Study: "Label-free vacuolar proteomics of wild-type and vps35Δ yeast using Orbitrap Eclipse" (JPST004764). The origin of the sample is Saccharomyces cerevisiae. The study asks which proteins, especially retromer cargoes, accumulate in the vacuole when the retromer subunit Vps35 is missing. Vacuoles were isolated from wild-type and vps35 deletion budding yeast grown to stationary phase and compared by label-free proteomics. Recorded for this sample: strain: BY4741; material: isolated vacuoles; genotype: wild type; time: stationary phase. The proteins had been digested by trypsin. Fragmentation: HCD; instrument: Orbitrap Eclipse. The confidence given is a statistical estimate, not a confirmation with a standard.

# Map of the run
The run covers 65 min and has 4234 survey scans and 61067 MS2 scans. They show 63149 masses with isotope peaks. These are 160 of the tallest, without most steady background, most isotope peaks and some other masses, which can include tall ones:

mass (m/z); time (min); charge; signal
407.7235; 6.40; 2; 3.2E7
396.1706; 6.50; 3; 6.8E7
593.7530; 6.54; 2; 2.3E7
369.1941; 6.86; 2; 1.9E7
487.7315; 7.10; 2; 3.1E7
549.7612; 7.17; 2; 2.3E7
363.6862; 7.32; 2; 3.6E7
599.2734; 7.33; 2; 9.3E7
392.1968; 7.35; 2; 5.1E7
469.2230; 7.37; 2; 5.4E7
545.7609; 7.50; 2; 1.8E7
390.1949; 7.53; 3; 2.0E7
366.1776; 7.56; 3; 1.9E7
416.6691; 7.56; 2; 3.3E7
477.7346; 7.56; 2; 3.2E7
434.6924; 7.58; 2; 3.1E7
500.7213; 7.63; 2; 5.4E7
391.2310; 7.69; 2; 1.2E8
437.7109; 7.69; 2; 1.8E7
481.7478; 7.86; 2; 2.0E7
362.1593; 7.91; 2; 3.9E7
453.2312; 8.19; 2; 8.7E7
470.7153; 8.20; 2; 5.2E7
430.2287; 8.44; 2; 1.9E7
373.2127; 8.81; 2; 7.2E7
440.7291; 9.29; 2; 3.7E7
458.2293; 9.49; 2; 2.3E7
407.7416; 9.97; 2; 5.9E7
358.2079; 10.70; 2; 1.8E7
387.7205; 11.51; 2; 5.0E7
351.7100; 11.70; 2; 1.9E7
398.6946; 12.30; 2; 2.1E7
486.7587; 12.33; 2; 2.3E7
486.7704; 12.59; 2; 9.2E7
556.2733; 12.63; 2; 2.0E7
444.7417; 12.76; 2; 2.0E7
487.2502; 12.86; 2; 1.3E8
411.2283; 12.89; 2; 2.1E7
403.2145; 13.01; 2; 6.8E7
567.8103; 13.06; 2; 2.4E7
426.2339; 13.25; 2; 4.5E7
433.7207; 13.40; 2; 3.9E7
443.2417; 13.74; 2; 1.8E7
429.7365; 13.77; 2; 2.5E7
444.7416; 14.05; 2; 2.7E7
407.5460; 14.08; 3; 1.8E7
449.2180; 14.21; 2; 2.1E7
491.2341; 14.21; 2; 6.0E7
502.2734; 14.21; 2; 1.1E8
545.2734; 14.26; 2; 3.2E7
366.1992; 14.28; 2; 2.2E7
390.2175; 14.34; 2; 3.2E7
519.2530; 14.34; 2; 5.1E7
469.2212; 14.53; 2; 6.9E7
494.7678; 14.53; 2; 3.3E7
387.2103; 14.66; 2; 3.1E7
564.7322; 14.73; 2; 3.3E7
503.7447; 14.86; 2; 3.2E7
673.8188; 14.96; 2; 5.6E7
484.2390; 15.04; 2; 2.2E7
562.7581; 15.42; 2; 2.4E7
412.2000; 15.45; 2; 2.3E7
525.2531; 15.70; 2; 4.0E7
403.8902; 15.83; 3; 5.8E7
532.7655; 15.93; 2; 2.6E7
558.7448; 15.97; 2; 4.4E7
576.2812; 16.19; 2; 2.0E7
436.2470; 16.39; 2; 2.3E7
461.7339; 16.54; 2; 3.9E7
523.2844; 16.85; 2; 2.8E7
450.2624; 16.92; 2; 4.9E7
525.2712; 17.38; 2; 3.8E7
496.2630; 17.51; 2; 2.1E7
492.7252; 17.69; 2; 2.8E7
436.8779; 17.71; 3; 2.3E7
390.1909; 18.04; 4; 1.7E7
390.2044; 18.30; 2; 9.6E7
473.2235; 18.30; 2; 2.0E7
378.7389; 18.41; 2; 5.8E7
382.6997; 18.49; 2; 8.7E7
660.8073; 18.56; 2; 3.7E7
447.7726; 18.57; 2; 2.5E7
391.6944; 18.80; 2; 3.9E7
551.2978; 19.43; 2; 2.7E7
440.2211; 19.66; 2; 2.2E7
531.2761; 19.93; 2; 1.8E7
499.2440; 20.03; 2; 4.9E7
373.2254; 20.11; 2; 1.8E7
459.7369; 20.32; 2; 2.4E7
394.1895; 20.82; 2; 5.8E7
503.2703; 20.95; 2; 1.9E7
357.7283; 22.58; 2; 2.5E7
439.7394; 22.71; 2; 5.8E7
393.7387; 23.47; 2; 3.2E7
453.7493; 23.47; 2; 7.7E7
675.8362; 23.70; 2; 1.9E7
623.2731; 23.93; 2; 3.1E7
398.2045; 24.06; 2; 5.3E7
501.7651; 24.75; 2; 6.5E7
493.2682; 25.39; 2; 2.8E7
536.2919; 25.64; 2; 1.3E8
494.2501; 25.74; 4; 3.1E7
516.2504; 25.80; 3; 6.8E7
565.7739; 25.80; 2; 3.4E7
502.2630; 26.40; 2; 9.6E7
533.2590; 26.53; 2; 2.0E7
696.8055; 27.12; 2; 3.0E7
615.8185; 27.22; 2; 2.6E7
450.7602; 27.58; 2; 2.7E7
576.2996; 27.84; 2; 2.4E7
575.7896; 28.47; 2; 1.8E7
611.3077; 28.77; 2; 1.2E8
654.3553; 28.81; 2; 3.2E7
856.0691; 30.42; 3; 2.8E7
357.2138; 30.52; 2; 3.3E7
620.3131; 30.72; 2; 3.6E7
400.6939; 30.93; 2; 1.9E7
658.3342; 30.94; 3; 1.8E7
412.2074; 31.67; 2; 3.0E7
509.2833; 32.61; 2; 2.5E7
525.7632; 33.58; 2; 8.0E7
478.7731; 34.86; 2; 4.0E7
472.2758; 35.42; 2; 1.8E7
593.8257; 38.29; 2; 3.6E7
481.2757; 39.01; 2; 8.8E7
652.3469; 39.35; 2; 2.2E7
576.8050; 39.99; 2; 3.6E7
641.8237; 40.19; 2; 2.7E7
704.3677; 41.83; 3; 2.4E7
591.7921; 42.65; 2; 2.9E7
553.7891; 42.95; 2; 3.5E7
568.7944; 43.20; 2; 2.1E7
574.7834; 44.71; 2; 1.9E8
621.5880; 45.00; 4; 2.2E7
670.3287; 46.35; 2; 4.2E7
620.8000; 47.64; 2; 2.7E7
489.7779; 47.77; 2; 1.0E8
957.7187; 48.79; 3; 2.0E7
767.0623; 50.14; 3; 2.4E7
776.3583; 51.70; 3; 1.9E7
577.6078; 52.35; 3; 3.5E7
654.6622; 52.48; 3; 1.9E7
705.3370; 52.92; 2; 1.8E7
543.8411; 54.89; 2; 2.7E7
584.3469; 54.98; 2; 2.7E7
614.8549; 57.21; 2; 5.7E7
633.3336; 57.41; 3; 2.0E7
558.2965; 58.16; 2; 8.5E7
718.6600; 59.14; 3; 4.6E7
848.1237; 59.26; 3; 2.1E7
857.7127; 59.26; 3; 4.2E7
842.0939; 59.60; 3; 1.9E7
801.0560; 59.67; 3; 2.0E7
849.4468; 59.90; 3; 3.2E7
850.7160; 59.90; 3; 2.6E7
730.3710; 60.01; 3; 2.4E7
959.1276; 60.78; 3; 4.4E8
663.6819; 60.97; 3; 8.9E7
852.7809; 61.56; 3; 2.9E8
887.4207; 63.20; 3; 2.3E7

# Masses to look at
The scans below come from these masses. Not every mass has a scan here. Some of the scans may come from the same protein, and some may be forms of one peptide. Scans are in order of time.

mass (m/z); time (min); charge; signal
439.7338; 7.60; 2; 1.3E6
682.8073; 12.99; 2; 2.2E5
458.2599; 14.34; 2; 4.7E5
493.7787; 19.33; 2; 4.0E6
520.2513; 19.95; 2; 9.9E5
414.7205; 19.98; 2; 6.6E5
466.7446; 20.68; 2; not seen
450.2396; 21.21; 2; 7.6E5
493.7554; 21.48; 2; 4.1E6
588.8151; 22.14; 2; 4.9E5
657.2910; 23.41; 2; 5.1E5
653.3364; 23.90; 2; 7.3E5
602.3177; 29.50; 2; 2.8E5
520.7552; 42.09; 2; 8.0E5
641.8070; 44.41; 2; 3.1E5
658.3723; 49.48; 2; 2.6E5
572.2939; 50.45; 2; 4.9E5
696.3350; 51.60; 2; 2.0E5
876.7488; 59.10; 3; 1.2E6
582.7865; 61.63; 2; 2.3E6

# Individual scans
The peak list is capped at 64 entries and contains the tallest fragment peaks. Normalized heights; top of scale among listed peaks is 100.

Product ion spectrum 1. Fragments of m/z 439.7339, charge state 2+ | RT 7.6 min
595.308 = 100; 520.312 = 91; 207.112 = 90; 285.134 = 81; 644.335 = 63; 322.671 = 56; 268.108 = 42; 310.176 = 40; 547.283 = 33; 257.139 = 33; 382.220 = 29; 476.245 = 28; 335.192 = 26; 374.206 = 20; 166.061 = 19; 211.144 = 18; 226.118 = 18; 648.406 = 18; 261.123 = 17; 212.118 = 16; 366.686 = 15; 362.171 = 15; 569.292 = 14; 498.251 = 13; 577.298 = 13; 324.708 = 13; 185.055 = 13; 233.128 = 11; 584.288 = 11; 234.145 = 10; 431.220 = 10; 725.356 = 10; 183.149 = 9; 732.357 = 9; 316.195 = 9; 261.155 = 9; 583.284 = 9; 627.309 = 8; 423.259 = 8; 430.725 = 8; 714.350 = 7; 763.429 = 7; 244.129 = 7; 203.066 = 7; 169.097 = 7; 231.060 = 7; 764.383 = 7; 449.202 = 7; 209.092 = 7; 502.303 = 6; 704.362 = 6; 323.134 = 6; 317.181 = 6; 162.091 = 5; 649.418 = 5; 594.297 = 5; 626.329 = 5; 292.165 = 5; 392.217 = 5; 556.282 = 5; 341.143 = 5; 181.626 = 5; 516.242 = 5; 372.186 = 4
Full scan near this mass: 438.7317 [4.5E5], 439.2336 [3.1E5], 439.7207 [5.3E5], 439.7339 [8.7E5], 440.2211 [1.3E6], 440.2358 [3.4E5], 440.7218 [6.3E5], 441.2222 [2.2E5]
Ion assignments: y4 at 520.312 | y2 at 310.176 | y6²⁺ at 382.220 | int. PLY at 374.206 | y5 at 648.406 | b5 at 569.292 | y5²⁺ at 324.708 | p-NH3²⁺ at 431.220 | b6 at 732.357 | y5-NH3²⁺ at 316.195 | y3 at 423.259 | p-H2O²⁺ at 430.725 | b6-H2O at 714.350 | y6 at 763.429 | a2 at 203.066 | b2 at 231.060 | y4-H2O at 502.303 | a6 at 704.362 | y2-H2O at 292.165 | b3-H2O at 341.143
Peptide call: DDKPLYK
Reliability: confident, 99%

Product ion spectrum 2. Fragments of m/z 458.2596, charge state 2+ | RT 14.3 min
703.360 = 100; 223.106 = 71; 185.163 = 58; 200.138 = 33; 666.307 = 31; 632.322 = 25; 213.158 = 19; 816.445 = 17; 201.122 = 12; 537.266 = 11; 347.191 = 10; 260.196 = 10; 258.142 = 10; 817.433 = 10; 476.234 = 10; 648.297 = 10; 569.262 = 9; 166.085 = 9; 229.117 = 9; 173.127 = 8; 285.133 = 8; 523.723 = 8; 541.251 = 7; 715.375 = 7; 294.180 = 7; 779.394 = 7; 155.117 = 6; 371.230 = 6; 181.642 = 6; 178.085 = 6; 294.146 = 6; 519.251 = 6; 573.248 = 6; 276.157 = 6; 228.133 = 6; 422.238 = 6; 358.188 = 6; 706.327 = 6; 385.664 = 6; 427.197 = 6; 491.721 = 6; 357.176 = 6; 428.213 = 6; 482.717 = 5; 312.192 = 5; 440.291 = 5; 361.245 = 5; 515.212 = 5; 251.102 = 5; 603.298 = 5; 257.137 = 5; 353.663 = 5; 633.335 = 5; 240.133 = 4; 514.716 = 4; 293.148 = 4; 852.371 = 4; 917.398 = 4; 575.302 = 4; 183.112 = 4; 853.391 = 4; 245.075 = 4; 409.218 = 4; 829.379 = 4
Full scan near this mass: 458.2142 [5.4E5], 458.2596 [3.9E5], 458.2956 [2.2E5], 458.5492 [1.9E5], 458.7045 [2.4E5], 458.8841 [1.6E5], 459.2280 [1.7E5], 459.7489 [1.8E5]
Ion assignments: y7 at 703.360 | a2 at 185.163 | y6 at 632.322 | b2 at 213.158 | y8 at 816.445 | y3 at 347.191 | y2-H2O at 258.142 | y4 at 476.234 | y2 at 276.157 | int. AGV at 228.133 | int. AGVE at 357.176 | b5 at 440.291 | y5 at 575.302
Peptide call: VLAGVEAEK
Reliability: confident, 99%

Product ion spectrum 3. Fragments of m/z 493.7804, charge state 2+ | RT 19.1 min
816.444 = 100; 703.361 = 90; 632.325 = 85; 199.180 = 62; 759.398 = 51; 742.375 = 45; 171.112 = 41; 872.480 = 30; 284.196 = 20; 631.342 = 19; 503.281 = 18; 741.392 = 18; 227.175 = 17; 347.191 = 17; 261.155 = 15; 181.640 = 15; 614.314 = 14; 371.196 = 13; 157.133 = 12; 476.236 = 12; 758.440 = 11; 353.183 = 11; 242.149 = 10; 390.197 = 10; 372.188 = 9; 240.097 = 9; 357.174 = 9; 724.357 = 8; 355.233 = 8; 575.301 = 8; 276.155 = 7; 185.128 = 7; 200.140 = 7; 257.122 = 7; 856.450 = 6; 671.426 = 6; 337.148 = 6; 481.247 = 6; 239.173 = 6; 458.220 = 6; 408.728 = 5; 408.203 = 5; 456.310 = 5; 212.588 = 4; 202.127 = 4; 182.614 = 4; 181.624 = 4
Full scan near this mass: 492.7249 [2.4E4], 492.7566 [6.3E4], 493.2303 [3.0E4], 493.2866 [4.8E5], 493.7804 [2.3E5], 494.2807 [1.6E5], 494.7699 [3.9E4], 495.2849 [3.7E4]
Compared with scan 2, this peptide measures about 71.04 Da heavier. Recurring here: scan 2's y2, y3, y4, y5, y6, y7 and y8. Shifted by that mass: that scan's b2 to 284.196 (b3 here).
Ion assignments: y8 at 816.444 | y7 at 703.361 | y6 at 632.325 | b2 at 171.112 | b3 at 284.196 | y3 at 347.191 | y6-H2O at 614.314 | int. LA-CO at 157.133 | y4 at 476.236 | int. LAG at 242.149 | int. AGVE at 357.174 | b4 at 355.233 | y5 at 575.301 | y2 at 276.155 | int. LA at 185.128 | y4-H2O at 458.220 | y8²⁺ at 408.728
Peptide call: AVLAGVEAEK
Reliability: confident, 99%

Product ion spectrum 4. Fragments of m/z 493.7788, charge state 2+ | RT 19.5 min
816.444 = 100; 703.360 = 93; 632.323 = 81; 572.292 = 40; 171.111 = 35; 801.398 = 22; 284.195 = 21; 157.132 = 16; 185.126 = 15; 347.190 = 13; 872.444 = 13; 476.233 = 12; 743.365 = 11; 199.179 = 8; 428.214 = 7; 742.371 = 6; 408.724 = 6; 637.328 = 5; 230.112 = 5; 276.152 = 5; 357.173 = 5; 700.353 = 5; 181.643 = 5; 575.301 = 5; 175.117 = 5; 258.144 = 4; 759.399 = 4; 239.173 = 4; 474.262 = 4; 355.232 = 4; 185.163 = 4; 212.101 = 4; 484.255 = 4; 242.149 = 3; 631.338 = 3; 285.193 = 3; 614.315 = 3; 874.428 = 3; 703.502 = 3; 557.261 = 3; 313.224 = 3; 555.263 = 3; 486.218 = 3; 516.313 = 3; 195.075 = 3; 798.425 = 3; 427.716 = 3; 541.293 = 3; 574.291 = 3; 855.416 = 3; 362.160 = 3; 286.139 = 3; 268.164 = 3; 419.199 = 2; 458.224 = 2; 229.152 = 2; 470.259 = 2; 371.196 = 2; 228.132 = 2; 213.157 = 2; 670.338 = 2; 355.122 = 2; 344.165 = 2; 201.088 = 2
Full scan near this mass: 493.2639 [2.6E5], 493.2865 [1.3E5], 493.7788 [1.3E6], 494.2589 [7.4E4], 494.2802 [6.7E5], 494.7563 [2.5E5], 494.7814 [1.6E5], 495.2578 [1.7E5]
Same precursor as scan 3 and at about the same time. Recurring here: that scan's y2, y3, y4, y5, y6, y7, y8 and y8²⁺.
Ion assignments: y8 at 816.444 | y7 at 703.360 | y6 at 632.323 | b2 at 171.111 | b3 at 284.195 | int. LA-CO at 157.132 | int. LA at 185.126 | y3 at 347.190 | y4 at 476.233 | y8²⁺ at 408.724 | y2 at 276.152 | int. AGVE at 357.173 | y5 at 575.301 | y2-H2O at 258.144 | b4 at 355.232 | int. VL-CO at 185.163 | int. LAG at 242.149 | y6-H2O at 614.315 | y8-H2O at 798.425 | int. GVE at 286.139 | y4-H2O at 458.224 | int. AGV at 228.132 | int. VL at 213.157 | int. EA at 201.088
Peptide call: AVLAGVEAEK
Reliability: confident, 99%

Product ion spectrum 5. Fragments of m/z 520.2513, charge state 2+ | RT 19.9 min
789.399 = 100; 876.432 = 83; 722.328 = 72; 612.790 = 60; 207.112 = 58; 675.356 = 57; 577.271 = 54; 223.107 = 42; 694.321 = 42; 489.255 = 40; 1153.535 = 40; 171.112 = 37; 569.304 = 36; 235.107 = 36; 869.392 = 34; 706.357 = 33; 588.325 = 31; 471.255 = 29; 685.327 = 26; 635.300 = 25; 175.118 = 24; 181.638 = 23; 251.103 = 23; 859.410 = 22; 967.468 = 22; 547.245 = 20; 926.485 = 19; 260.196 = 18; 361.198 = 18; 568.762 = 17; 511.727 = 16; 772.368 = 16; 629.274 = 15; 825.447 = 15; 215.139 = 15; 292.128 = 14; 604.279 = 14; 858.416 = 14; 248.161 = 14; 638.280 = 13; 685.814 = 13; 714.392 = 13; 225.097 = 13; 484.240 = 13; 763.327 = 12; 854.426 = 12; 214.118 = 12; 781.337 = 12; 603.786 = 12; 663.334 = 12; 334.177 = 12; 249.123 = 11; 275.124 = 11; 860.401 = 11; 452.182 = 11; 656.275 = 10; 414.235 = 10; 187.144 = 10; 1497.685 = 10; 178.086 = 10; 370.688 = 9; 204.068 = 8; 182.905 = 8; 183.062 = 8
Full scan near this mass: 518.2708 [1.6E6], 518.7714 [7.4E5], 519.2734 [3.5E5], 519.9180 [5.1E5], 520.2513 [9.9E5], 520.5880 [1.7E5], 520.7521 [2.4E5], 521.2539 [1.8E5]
Ion assignments: y6 at 789.399 | y7 at 876.432 | y5 at 675.356 | a2 at 223.107 | y3 at 489.255 | y4 at 588.325 | y1 at 175.118 | b2 at 251.103 | y7-NH3 at 859.410 | y2 at 361.198 | y6-NH3 at 772.368 | y7-H2O at 858.416 | b4 at 452.182
Peptide call: YSNSVQWR
Reliability: confident, 99%

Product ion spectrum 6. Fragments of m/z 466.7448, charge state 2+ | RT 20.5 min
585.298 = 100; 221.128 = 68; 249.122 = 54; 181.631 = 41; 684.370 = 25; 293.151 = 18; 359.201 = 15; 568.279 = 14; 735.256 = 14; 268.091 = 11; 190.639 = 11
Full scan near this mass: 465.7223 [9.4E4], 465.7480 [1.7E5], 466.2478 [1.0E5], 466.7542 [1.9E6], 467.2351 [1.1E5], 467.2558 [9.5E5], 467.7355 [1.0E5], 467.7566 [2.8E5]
Ion assignments: y5 at 585.298 | a2 at 221.128 | b2 at 249.122 | y6 at 684.370 | y5²⁺ at 293.151 | y3 at 359.201 | y5-NH3 at 568.279
Peptide call: TFVPESPR
Reliability: leaning, 75%

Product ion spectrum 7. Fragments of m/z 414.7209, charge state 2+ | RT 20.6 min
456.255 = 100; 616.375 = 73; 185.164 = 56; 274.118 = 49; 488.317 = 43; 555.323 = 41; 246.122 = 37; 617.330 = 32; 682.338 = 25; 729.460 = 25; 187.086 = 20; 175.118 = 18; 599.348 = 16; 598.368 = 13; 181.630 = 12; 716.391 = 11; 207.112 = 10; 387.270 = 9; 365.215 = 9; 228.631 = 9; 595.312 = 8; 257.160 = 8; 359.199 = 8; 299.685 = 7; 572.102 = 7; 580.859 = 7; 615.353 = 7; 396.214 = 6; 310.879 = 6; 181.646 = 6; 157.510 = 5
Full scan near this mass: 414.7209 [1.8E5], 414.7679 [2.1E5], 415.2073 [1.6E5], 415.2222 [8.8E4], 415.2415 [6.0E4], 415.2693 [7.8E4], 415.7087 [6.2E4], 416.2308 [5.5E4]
Ion assignments: y4 at 456.255 | b2 at 274.118 | y5 at 555.323 | a2 at 246.122 | y1 at 175.118 | y4²⁺ at 228.631 | y3 at 359.199
Peptide call: SWVPPSR
Reliability: fairly confident, 95%

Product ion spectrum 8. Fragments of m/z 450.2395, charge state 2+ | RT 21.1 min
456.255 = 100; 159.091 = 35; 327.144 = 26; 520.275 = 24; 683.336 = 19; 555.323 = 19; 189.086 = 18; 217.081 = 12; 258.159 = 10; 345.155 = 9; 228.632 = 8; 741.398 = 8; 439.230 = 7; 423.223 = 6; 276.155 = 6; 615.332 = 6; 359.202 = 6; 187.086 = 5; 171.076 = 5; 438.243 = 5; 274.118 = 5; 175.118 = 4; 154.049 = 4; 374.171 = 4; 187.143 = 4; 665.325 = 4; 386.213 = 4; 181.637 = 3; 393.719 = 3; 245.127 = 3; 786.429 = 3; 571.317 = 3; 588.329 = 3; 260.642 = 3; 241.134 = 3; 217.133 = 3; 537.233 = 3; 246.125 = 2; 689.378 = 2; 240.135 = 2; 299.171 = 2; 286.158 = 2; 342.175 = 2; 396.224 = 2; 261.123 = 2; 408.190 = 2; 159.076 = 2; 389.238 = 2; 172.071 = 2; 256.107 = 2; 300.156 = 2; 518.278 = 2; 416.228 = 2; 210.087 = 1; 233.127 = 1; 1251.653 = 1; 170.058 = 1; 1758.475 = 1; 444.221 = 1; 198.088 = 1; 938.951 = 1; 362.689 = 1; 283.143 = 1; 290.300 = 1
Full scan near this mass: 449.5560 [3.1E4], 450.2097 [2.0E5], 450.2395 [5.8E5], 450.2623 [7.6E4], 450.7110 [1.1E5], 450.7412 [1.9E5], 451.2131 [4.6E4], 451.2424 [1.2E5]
Relative to scan 7, this peptide measures about 71.04 Da heavier. Shared peaks include that scan's y1, y3, y4, y4²⁺ and y5. Shifted by that mass: scan 7's b2 to 345.155 (b3 here).
Ion assignments: y4 at 456.255 | imm. W at 159.091 | b3-H2O at 327.144 | y5 at 555.323 | b3 at 345.155 | y4²⁺ at 228.632 | y6 at 741.398 | y4-NH3 at 439.230 | y3 at 359.202 | y4-H2O at 438.243 | int. SW at 274.118 | y1 at 175.118 | int. SW-CO at 246.125 | y3-NH3 at 342.175 | b2 at 159.076 | int. SW-H2O at 256.107 | a4 at 416.228 | b4 at 444.221 | y6-NH3²⁺ at 362.689
Peptide call: ASWVPPSR
Reliability: confident, 99%

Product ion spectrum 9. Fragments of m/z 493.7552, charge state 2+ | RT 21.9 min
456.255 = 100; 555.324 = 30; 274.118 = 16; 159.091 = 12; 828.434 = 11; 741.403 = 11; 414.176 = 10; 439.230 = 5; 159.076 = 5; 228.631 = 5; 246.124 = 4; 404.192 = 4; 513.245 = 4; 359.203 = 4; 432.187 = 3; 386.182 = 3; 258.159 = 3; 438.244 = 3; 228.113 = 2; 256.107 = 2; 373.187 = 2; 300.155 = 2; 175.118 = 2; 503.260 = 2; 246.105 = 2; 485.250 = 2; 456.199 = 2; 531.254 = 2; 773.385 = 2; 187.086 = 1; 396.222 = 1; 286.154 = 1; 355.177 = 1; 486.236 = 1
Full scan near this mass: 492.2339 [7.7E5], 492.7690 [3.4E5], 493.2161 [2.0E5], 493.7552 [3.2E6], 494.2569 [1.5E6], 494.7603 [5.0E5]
Against scan 8, this peptide measures about 87.03 Da heavier. Recurring here: that scan's y1, y3, y4, y4²⁺, y5 and y6. Moved by the same mass: that scan's b2 to 246.105 (b3 here), b3 to 432.187 (b4 here), b4 to 531.254 (b5 here).
Ion assignments: y4 at 456.255 | y5 at 555.324 | int. SW at 274.118 | imm. W at 159.091 | y7 at 828.434 | y6 at 741.403 | b4-H2O at 414.176 | y4-NH3 at 439.230 | b2 at 159.076 | y4²⁺ at 228.631 | int. SW-CO at 246.124 | a4 at 404.192 | b5-H2O at 513.245 | y3 at 359.203 | b4 at 432.187 | int. WV-CO at 258.159 | y4-H2O at 438.244 | int. SW-H2O at 256.107 | int. SWV at 373.187 | y1 at 175.118 | a5 at 503.260 | b3 at 246.105 | b5 at 531.254 | int. WV at 286.154 | int. SWV-H2O at 355.177
Peptide call: SASWVPPSR
Reliability: confident, 99%

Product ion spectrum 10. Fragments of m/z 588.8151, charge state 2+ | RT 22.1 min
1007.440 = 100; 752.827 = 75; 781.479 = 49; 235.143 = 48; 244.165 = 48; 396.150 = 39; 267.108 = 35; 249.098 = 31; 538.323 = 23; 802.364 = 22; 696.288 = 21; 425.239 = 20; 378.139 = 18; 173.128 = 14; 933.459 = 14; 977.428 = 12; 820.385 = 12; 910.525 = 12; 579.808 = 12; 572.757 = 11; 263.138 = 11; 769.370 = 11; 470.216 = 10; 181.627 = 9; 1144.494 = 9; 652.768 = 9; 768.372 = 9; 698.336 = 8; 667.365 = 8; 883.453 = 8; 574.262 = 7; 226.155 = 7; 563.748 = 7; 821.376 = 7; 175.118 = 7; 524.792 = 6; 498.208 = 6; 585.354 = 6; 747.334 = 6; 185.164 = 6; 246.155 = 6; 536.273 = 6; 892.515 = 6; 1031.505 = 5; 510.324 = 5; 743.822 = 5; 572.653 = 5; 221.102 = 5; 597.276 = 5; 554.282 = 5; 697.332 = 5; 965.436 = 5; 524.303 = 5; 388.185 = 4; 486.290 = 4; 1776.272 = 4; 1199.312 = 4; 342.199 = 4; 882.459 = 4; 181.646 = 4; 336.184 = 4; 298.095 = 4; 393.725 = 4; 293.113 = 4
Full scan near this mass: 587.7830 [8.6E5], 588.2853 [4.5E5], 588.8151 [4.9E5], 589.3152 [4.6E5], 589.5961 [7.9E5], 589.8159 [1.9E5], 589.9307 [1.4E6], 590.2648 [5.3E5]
Ion assignments: y7 at 781.479 | y2 at 244.165 | b3 at 396.150 | b2 at 267.108 | b2-H2O at 249.098 | int. PVVEI at 538.323 | b7-H2O at 802.364 | int. EPVV at 425.239 | b3-H2O at 378.139 | b8 at 933.459 | b7 at 820.385 | y8 at 910.525 | p-H2O²⁺ at 579.808 | b5-H2O at 574.262 | y2-H2O at 226.155 | y5 at 585.354 | y8-H2O at 892.515 | y9²⁺ at 524.303 | y4 at 486.290 | int. VEI at 342.199
Peptide call: EHEPVVEIPK
Reliability: confident, 99%

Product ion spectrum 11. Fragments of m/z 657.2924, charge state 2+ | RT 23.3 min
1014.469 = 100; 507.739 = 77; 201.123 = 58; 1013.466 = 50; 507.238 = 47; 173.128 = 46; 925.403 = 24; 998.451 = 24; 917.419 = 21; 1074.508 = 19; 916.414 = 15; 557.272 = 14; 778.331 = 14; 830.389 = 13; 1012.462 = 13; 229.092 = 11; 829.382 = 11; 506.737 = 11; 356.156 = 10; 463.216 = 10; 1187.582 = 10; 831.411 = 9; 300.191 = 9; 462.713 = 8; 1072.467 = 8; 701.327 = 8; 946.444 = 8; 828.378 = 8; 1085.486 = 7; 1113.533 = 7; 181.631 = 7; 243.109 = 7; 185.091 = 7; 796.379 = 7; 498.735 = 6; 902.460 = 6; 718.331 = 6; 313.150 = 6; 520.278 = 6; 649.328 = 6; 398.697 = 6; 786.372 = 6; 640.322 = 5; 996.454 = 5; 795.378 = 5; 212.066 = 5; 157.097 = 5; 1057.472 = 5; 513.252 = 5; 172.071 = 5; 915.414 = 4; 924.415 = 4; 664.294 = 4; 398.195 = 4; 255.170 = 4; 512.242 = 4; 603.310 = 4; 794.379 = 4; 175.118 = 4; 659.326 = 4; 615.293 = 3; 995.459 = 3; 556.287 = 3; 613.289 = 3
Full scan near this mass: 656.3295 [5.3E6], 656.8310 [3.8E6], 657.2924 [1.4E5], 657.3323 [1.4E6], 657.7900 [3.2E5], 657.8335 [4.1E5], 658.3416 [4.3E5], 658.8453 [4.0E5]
Ion assignments: y8 at 998.451 | b2 at 229.092 | y9 at 1085.486 | y6 at 786.372 | b2-NH3 at 212.066 | y1 at 175.118 | y4 at 556.287
Peptide call: NNSPDETAFYR
Reliability: tentative, 45%

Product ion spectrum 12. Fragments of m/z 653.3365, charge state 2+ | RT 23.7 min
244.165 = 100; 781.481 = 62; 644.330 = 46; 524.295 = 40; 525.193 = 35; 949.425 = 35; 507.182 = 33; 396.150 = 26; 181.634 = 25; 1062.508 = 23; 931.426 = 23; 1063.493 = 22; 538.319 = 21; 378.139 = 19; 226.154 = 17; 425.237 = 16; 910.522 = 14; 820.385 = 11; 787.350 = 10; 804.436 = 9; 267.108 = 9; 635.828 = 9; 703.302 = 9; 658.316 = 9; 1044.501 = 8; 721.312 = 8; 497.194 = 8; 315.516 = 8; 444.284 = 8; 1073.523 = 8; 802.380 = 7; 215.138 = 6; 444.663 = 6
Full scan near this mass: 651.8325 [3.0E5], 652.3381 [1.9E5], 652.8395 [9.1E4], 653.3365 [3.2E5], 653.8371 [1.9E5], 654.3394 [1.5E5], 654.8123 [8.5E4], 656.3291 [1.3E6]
Against scan 10, the neutral mass is about 129.04 Da heavier. The peaks in common include that scan's y2, y7, y8 and y9²⁺. Moved by the same mass: that scan's b2 to 396.150 (b3 here), b3 to 525.193 (b4 here), b7 to 949.425 (b8 here), b8 to 1062.508 (b9 here).
Ion assignments: y2 at 244.165 | y7 at 781.481 | p-H2O²⁺ at 644.330 | y9²⁺ at 524.295 | b4 at 525.193 | b8 at 949.425 | b4-H2O at 507.182 | b3 at 396.150 | b9 at 1062.508 | int. PVVEI at 538.319 | b3-H2O at 378.139 | y2-H2O at 226.154 | int. EPVV at 425.237 | y8 at 910.522 | b7 at 820.385 | int. EH at 267.108 | b6-H2O at 703.302 | b9-H2O at 1044.501 | b6 at 721.312 | a4 at 497.194
Peptide call: EEHEPVVEIPK
Reliability: confident, 99%

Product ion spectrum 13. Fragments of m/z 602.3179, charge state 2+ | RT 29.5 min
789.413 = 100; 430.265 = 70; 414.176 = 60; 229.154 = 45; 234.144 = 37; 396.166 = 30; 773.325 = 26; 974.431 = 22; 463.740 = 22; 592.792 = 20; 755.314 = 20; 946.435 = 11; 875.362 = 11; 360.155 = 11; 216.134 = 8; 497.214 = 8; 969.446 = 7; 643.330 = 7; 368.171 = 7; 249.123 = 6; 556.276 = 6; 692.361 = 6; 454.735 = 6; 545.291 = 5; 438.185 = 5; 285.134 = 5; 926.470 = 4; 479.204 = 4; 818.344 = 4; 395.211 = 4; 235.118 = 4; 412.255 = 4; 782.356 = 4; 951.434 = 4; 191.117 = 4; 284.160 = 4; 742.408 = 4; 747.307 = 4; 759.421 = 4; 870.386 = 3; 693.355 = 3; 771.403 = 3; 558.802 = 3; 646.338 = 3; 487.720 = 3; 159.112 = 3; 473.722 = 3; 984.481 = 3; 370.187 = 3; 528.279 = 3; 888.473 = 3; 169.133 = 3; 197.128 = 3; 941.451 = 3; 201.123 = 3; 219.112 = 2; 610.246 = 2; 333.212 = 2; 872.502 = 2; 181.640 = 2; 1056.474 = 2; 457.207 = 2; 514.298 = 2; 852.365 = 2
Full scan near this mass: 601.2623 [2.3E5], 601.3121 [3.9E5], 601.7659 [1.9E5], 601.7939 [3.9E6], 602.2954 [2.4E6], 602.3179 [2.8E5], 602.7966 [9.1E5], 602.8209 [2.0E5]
Ion assignments: y4 at 430.265 | y4-H2O at 412.255 | y7-NH3 at 742.408 | y7 at 759.421 | y10²⁺ at 558.802 | y6 at 646.338 | y8 at 872.502
Peptide call: SPM[Oxidation]LISEVSPK
Reliability: doubtful, 25%

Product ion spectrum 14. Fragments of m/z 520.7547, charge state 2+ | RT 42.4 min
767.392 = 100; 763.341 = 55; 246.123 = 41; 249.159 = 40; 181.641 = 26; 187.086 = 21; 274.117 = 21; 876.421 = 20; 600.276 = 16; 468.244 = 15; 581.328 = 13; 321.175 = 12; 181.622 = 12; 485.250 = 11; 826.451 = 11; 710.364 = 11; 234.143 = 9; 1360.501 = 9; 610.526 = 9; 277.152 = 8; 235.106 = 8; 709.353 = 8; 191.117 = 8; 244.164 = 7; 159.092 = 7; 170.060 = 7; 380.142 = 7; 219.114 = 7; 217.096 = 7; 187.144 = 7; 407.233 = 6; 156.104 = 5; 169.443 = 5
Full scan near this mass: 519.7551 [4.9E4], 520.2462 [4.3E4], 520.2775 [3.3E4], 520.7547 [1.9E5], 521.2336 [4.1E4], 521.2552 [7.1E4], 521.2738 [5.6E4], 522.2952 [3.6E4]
Ion assignments: y7 at 767.392 | a2 at 246.123 | b2 at 274.117 | y4 at 468.244 | y5 at 581.328 | y3 at 321.175 | y6 at 710.364 | y2 at 234.143 | int. FS at 235.106 | imm. W at 159.092 | int. FS-H2O at 217.096
Peptide call: SWGELFSSK
Reliability: confident, 99%

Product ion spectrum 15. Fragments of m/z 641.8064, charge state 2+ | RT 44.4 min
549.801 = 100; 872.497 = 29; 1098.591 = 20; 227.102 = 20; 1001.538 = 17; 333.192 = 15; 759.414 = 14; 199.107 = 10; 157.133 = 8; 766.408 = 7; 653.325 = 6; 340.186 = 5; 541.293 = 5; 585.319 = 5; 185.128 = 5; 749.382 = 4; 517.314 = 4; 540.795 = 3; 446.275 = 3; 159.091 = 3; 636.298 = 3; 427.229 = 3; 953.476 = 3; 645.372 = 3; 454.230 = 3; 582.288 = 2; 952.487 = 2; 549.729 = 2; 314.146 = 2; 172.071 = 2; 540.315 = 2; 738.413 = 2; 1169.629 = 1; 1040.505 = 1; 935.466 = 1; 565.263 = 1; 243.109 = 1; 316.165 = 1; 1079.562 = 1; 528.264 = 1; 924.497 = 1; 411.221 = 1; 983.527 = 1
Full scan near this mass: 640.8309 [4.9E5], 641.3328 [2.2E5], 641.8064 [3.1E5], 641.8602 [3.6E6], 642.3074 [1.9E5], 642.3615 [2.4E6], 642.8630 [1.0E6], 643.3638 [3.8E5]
Ion assignments: y7-H2O at 749.382 | imm. W at 159.091 | y8 at 953.476 | b2 at 172.071 | y9 at 1040.505 | y8-H2O at 935.466 | b3 at 243.109
Peptide call: GNASWGELFSSK
Reliability: tentative, 50%

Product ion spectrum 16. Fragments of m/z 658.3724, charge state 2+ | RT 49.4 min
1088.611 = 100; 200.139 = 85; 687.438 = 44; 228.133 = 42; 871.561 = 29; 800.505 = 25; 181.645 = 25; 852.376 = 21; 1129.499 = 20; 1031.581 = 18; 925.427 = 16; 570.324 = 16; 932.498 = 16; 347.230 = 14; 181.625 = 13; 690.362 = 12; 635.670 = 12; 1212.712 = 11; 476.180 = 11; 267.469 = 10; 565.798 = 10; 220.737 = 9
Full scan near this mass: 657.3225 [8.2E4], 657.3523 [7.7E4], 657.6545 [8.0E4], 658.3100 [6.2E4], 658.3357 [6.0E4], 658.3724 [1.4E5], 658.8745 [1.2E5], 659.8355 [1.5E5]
Ion assignments: y11 at 1088.611 | a2 at 200.139 | y7 at 687.438 | b2 at 228.133 | y9 at 871.561 | y10 at 1031.581 | y3 at 347.230
Peptide call: NIGC[Carbamidomethyl]AIGGIILSK
Reliability: fairly confident, 90%

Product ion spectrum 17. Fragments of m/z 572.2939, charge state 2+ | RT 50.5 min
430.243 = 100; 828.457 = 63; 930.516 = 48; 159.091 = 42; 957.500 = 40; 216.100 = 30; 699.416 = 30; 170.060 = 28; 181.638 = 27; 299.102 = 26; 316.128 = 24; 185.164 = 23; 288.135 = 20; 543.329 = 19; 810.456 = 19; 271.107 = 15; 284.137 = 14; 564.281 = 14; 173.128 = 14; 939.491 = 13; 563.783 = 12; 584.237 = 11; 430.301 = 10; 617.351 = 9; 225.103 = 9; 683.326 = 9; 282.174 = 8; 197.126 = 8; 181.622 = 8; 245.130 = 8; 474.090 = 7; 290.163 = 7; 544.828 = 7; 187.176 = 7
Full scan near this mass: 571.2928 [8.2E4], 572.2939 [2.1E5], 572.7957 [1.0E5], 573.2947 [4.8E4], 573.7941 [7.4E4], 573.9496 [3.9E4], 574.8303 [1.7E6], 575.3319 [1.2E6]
Ion assignments: y3 at 430.243 | y7 at 828.457 | imm. W at 159.091 | y8 at 957.500 | y6 at 699.416 | b2 at 316.128 | a2 at 288.135 | y4 at 543.329 | int. PW at 284.137 | p-NH3²⁺+i at 564.281 | y8-H2O at 939.491 | p-NH3²⁺ at 563.783
Peptide call: WEEGVLPWK
Reliability: confident, 99%

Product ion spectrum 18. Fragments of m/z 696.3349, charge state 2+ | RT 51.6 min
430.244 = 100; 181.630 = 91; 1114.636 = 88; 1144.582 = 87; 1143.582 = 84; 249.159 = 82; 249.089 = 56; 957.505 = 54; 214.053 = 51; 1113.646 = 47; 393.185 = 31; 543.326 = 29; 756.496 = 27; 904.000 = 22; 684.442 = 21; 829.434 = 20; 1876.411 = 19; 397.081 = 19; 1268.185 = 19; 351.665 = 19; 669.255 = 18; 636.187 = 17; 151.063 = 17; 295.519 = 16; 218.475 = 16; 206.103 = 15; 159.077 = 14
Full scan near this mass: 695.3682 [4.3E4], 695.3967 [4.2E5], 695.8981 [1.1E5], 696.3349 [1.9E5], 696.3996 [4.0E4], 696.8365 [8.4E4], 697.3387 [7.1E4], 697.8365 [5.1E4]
Against scan 17, this peptide measures about 248.08 Da heavier. Shared peaks include that scan's y3, y4 and y8.
Ion assignments: y3 at 430.244 | y9+i at 1144.582 | y9 at 1143.582 | b2 at 249.089 | y8 at 957.505 | y4 at 543.326
Peptide call: TM[Oxidation]WEEGVLPWK
Reliability: fairly confident, 85%

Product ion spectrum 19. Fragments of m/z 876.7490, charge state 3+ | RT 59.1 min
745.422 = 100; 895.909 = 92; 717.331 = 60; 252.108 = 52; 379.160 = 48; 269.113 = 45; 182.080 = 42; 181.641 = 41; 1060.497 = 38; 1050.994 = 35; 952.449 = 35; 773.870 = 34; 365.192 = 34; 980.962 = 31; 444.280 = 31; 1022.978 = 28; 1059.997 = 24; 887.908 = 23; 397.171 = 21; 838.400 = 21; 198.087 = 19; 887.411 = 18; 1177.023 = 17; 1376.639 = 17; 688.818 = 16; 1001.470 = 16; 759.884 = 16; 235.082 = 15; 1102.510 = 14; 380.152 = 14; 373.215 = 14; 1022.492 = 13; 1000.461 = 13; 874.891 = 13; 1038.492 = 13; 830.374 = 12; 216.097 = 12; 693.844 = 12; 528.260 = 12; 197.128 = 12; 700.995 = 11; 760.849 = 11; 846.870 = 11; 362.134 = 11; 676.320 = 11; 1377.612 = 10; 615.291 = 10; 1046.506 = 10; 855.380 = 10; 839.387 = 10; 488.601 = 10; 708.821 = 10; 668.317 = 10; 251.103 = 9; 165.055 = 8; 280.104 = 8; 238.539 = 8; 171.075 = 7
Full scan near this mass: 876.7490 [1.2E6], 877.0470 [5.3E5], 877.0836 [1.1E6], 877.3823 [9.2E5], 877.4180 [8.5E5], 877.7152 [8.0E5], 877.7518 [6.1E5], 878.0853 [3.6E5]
Ion assignments: none
Peptide call: unknown

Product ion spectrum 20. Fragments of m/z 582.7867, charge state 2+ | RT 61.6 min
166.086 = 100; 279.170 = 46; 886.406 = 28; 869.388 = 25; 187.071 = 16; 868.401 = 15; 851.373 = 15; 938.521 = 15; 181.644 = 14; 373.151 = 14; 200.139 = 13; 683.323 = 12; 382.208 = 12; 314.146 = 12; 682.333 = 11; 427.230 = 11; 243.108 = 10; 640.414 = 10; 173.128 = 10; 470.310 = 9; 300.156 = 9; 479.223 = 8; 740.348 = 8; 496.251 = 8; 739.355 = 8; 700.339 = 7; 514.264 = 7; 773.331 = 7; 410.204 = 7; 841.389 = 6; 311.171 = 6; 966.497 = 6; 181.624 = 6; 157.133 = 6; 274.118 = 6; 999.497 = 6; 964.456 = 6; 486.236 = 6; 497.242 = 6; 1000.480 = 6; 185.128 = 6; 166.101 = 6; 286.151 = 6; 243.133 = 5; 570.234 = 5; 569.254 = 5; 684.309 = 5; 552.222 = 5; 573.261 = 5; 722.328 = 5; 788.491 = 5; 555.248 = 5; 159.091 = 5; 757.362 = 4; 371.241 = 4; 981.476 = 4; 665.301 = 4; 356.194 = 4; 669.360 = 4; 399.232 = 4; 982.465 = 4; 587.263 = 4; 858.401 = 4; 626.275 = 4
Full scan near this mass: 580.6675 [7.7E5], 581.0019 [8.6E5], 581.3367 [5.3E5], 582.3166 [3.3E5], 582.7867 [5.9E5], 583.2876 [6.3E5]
Ion assignments: y1 at 166.086 | y2 at 279.170 | b9 at 886.406 | b9-NH3 at 869.388 | int. GE at 187.071 | b9-H2O at 868.401 | int. WGE at 373.151 | b7-NH3 at 683.323 | int. AGNA at 314.146 | b7-H2O at 682.333 | b5 at 427.230 | int. AGN at 243.108 | int. GEL at 300.156 | b8-NH3 at 740.348 | b6-H2O at 496.251 | b8-H2O at 739.355 | b7 at 700.339 | b6 at 514.264 | b5-NH3 at 410.204 | a2 at 157.133 | int. SW at 274.118 | b10 at 999.497 | int. WGEL at 486.236 | b6-NH3 at 497.242 | b2 at 185.128 | int. EL at 243.133 | imm. W at 159.091 | b8 at 757.362 | b10-H2O at 981.476 | b4 at 356.194 | a5 at 399.232 | b10-NH3 at 982.465
Peptide call: LAGNASWGELF
Reliability: leaning, 80%
Alternatives: LAGNASWGEIF, doubtful, 15%

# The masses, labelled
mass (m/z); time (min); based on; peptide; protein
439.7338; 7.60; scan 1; DDKPLYK; HXT7 (or a close relative)
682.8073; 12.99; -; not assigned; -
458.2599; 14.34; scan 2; VLAGVEAEK; HXT7 (or a close relative)
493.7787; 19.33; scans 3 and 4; AVLAGVEAEK; HXT7 (or a close relative)
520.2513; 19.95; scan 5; YSNSVQWR; HXT7 (or a close relative)
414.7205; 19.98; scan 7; SWVPPSR; HXT7 (or a close relative)
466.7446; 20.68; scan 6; TFVPESPR (uncertain); HXT7 (or a close relative), if the peptide is right
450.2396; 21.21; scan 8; ASWVPPSR; HXT7 (or a close relative)
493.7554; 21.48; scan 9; SASWVPPSR; HXT7 (or a close relative)
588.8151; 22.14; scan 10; EHEPVVEIPK; HXT7 (or a close relative)
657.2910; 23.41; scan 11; NNSPDETAFYR (only a guess); SEC23, if the peptide is right
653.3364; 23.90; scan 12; EEHEPVVEIPK; HXT7 (or a close relative)
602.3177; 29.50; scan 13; SPM[Oxidation]LISEVSPK (only a guess); HXT7 (or a close relative), if the peptide is right
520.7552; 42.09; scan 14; SWGELFSSK; HXT7 (or a close relative)
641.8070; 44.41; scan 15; GNASWGELFSSK (uncertain); HXT7 (or a close relative), if the peptide is right
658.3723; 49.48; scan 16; NIGC[Carbamidomethyl]AIGGIILSK; HXT7 (or a close relative)
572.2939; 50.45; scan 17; WEEGVLPWK; HXT7 (or a close relative)
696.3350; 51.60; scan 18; TM[Oxidation]WEEGVLPWK; HXT7 (or a close relative)
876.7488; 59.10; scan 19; not assigned; -
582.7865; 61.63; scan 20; LAGNASWGELF (I or L uncertain); HXT7 (or a close relative)

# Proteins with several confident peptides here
- Scans 1, 2, 3, 4, 5, 7, 8, 9, 10, 12, 14, 16, 17, 18 and 20: 14 peptides of High-affinity hexose transporter HXT7 (HXT7, P39004). These scans cover residues 46-56, 123-135, 229-236, 295-318, 526-545 and 558-564 of its 570 residues. Each could also come from a close relative. Scans 6, 13 and 15 may belong here too.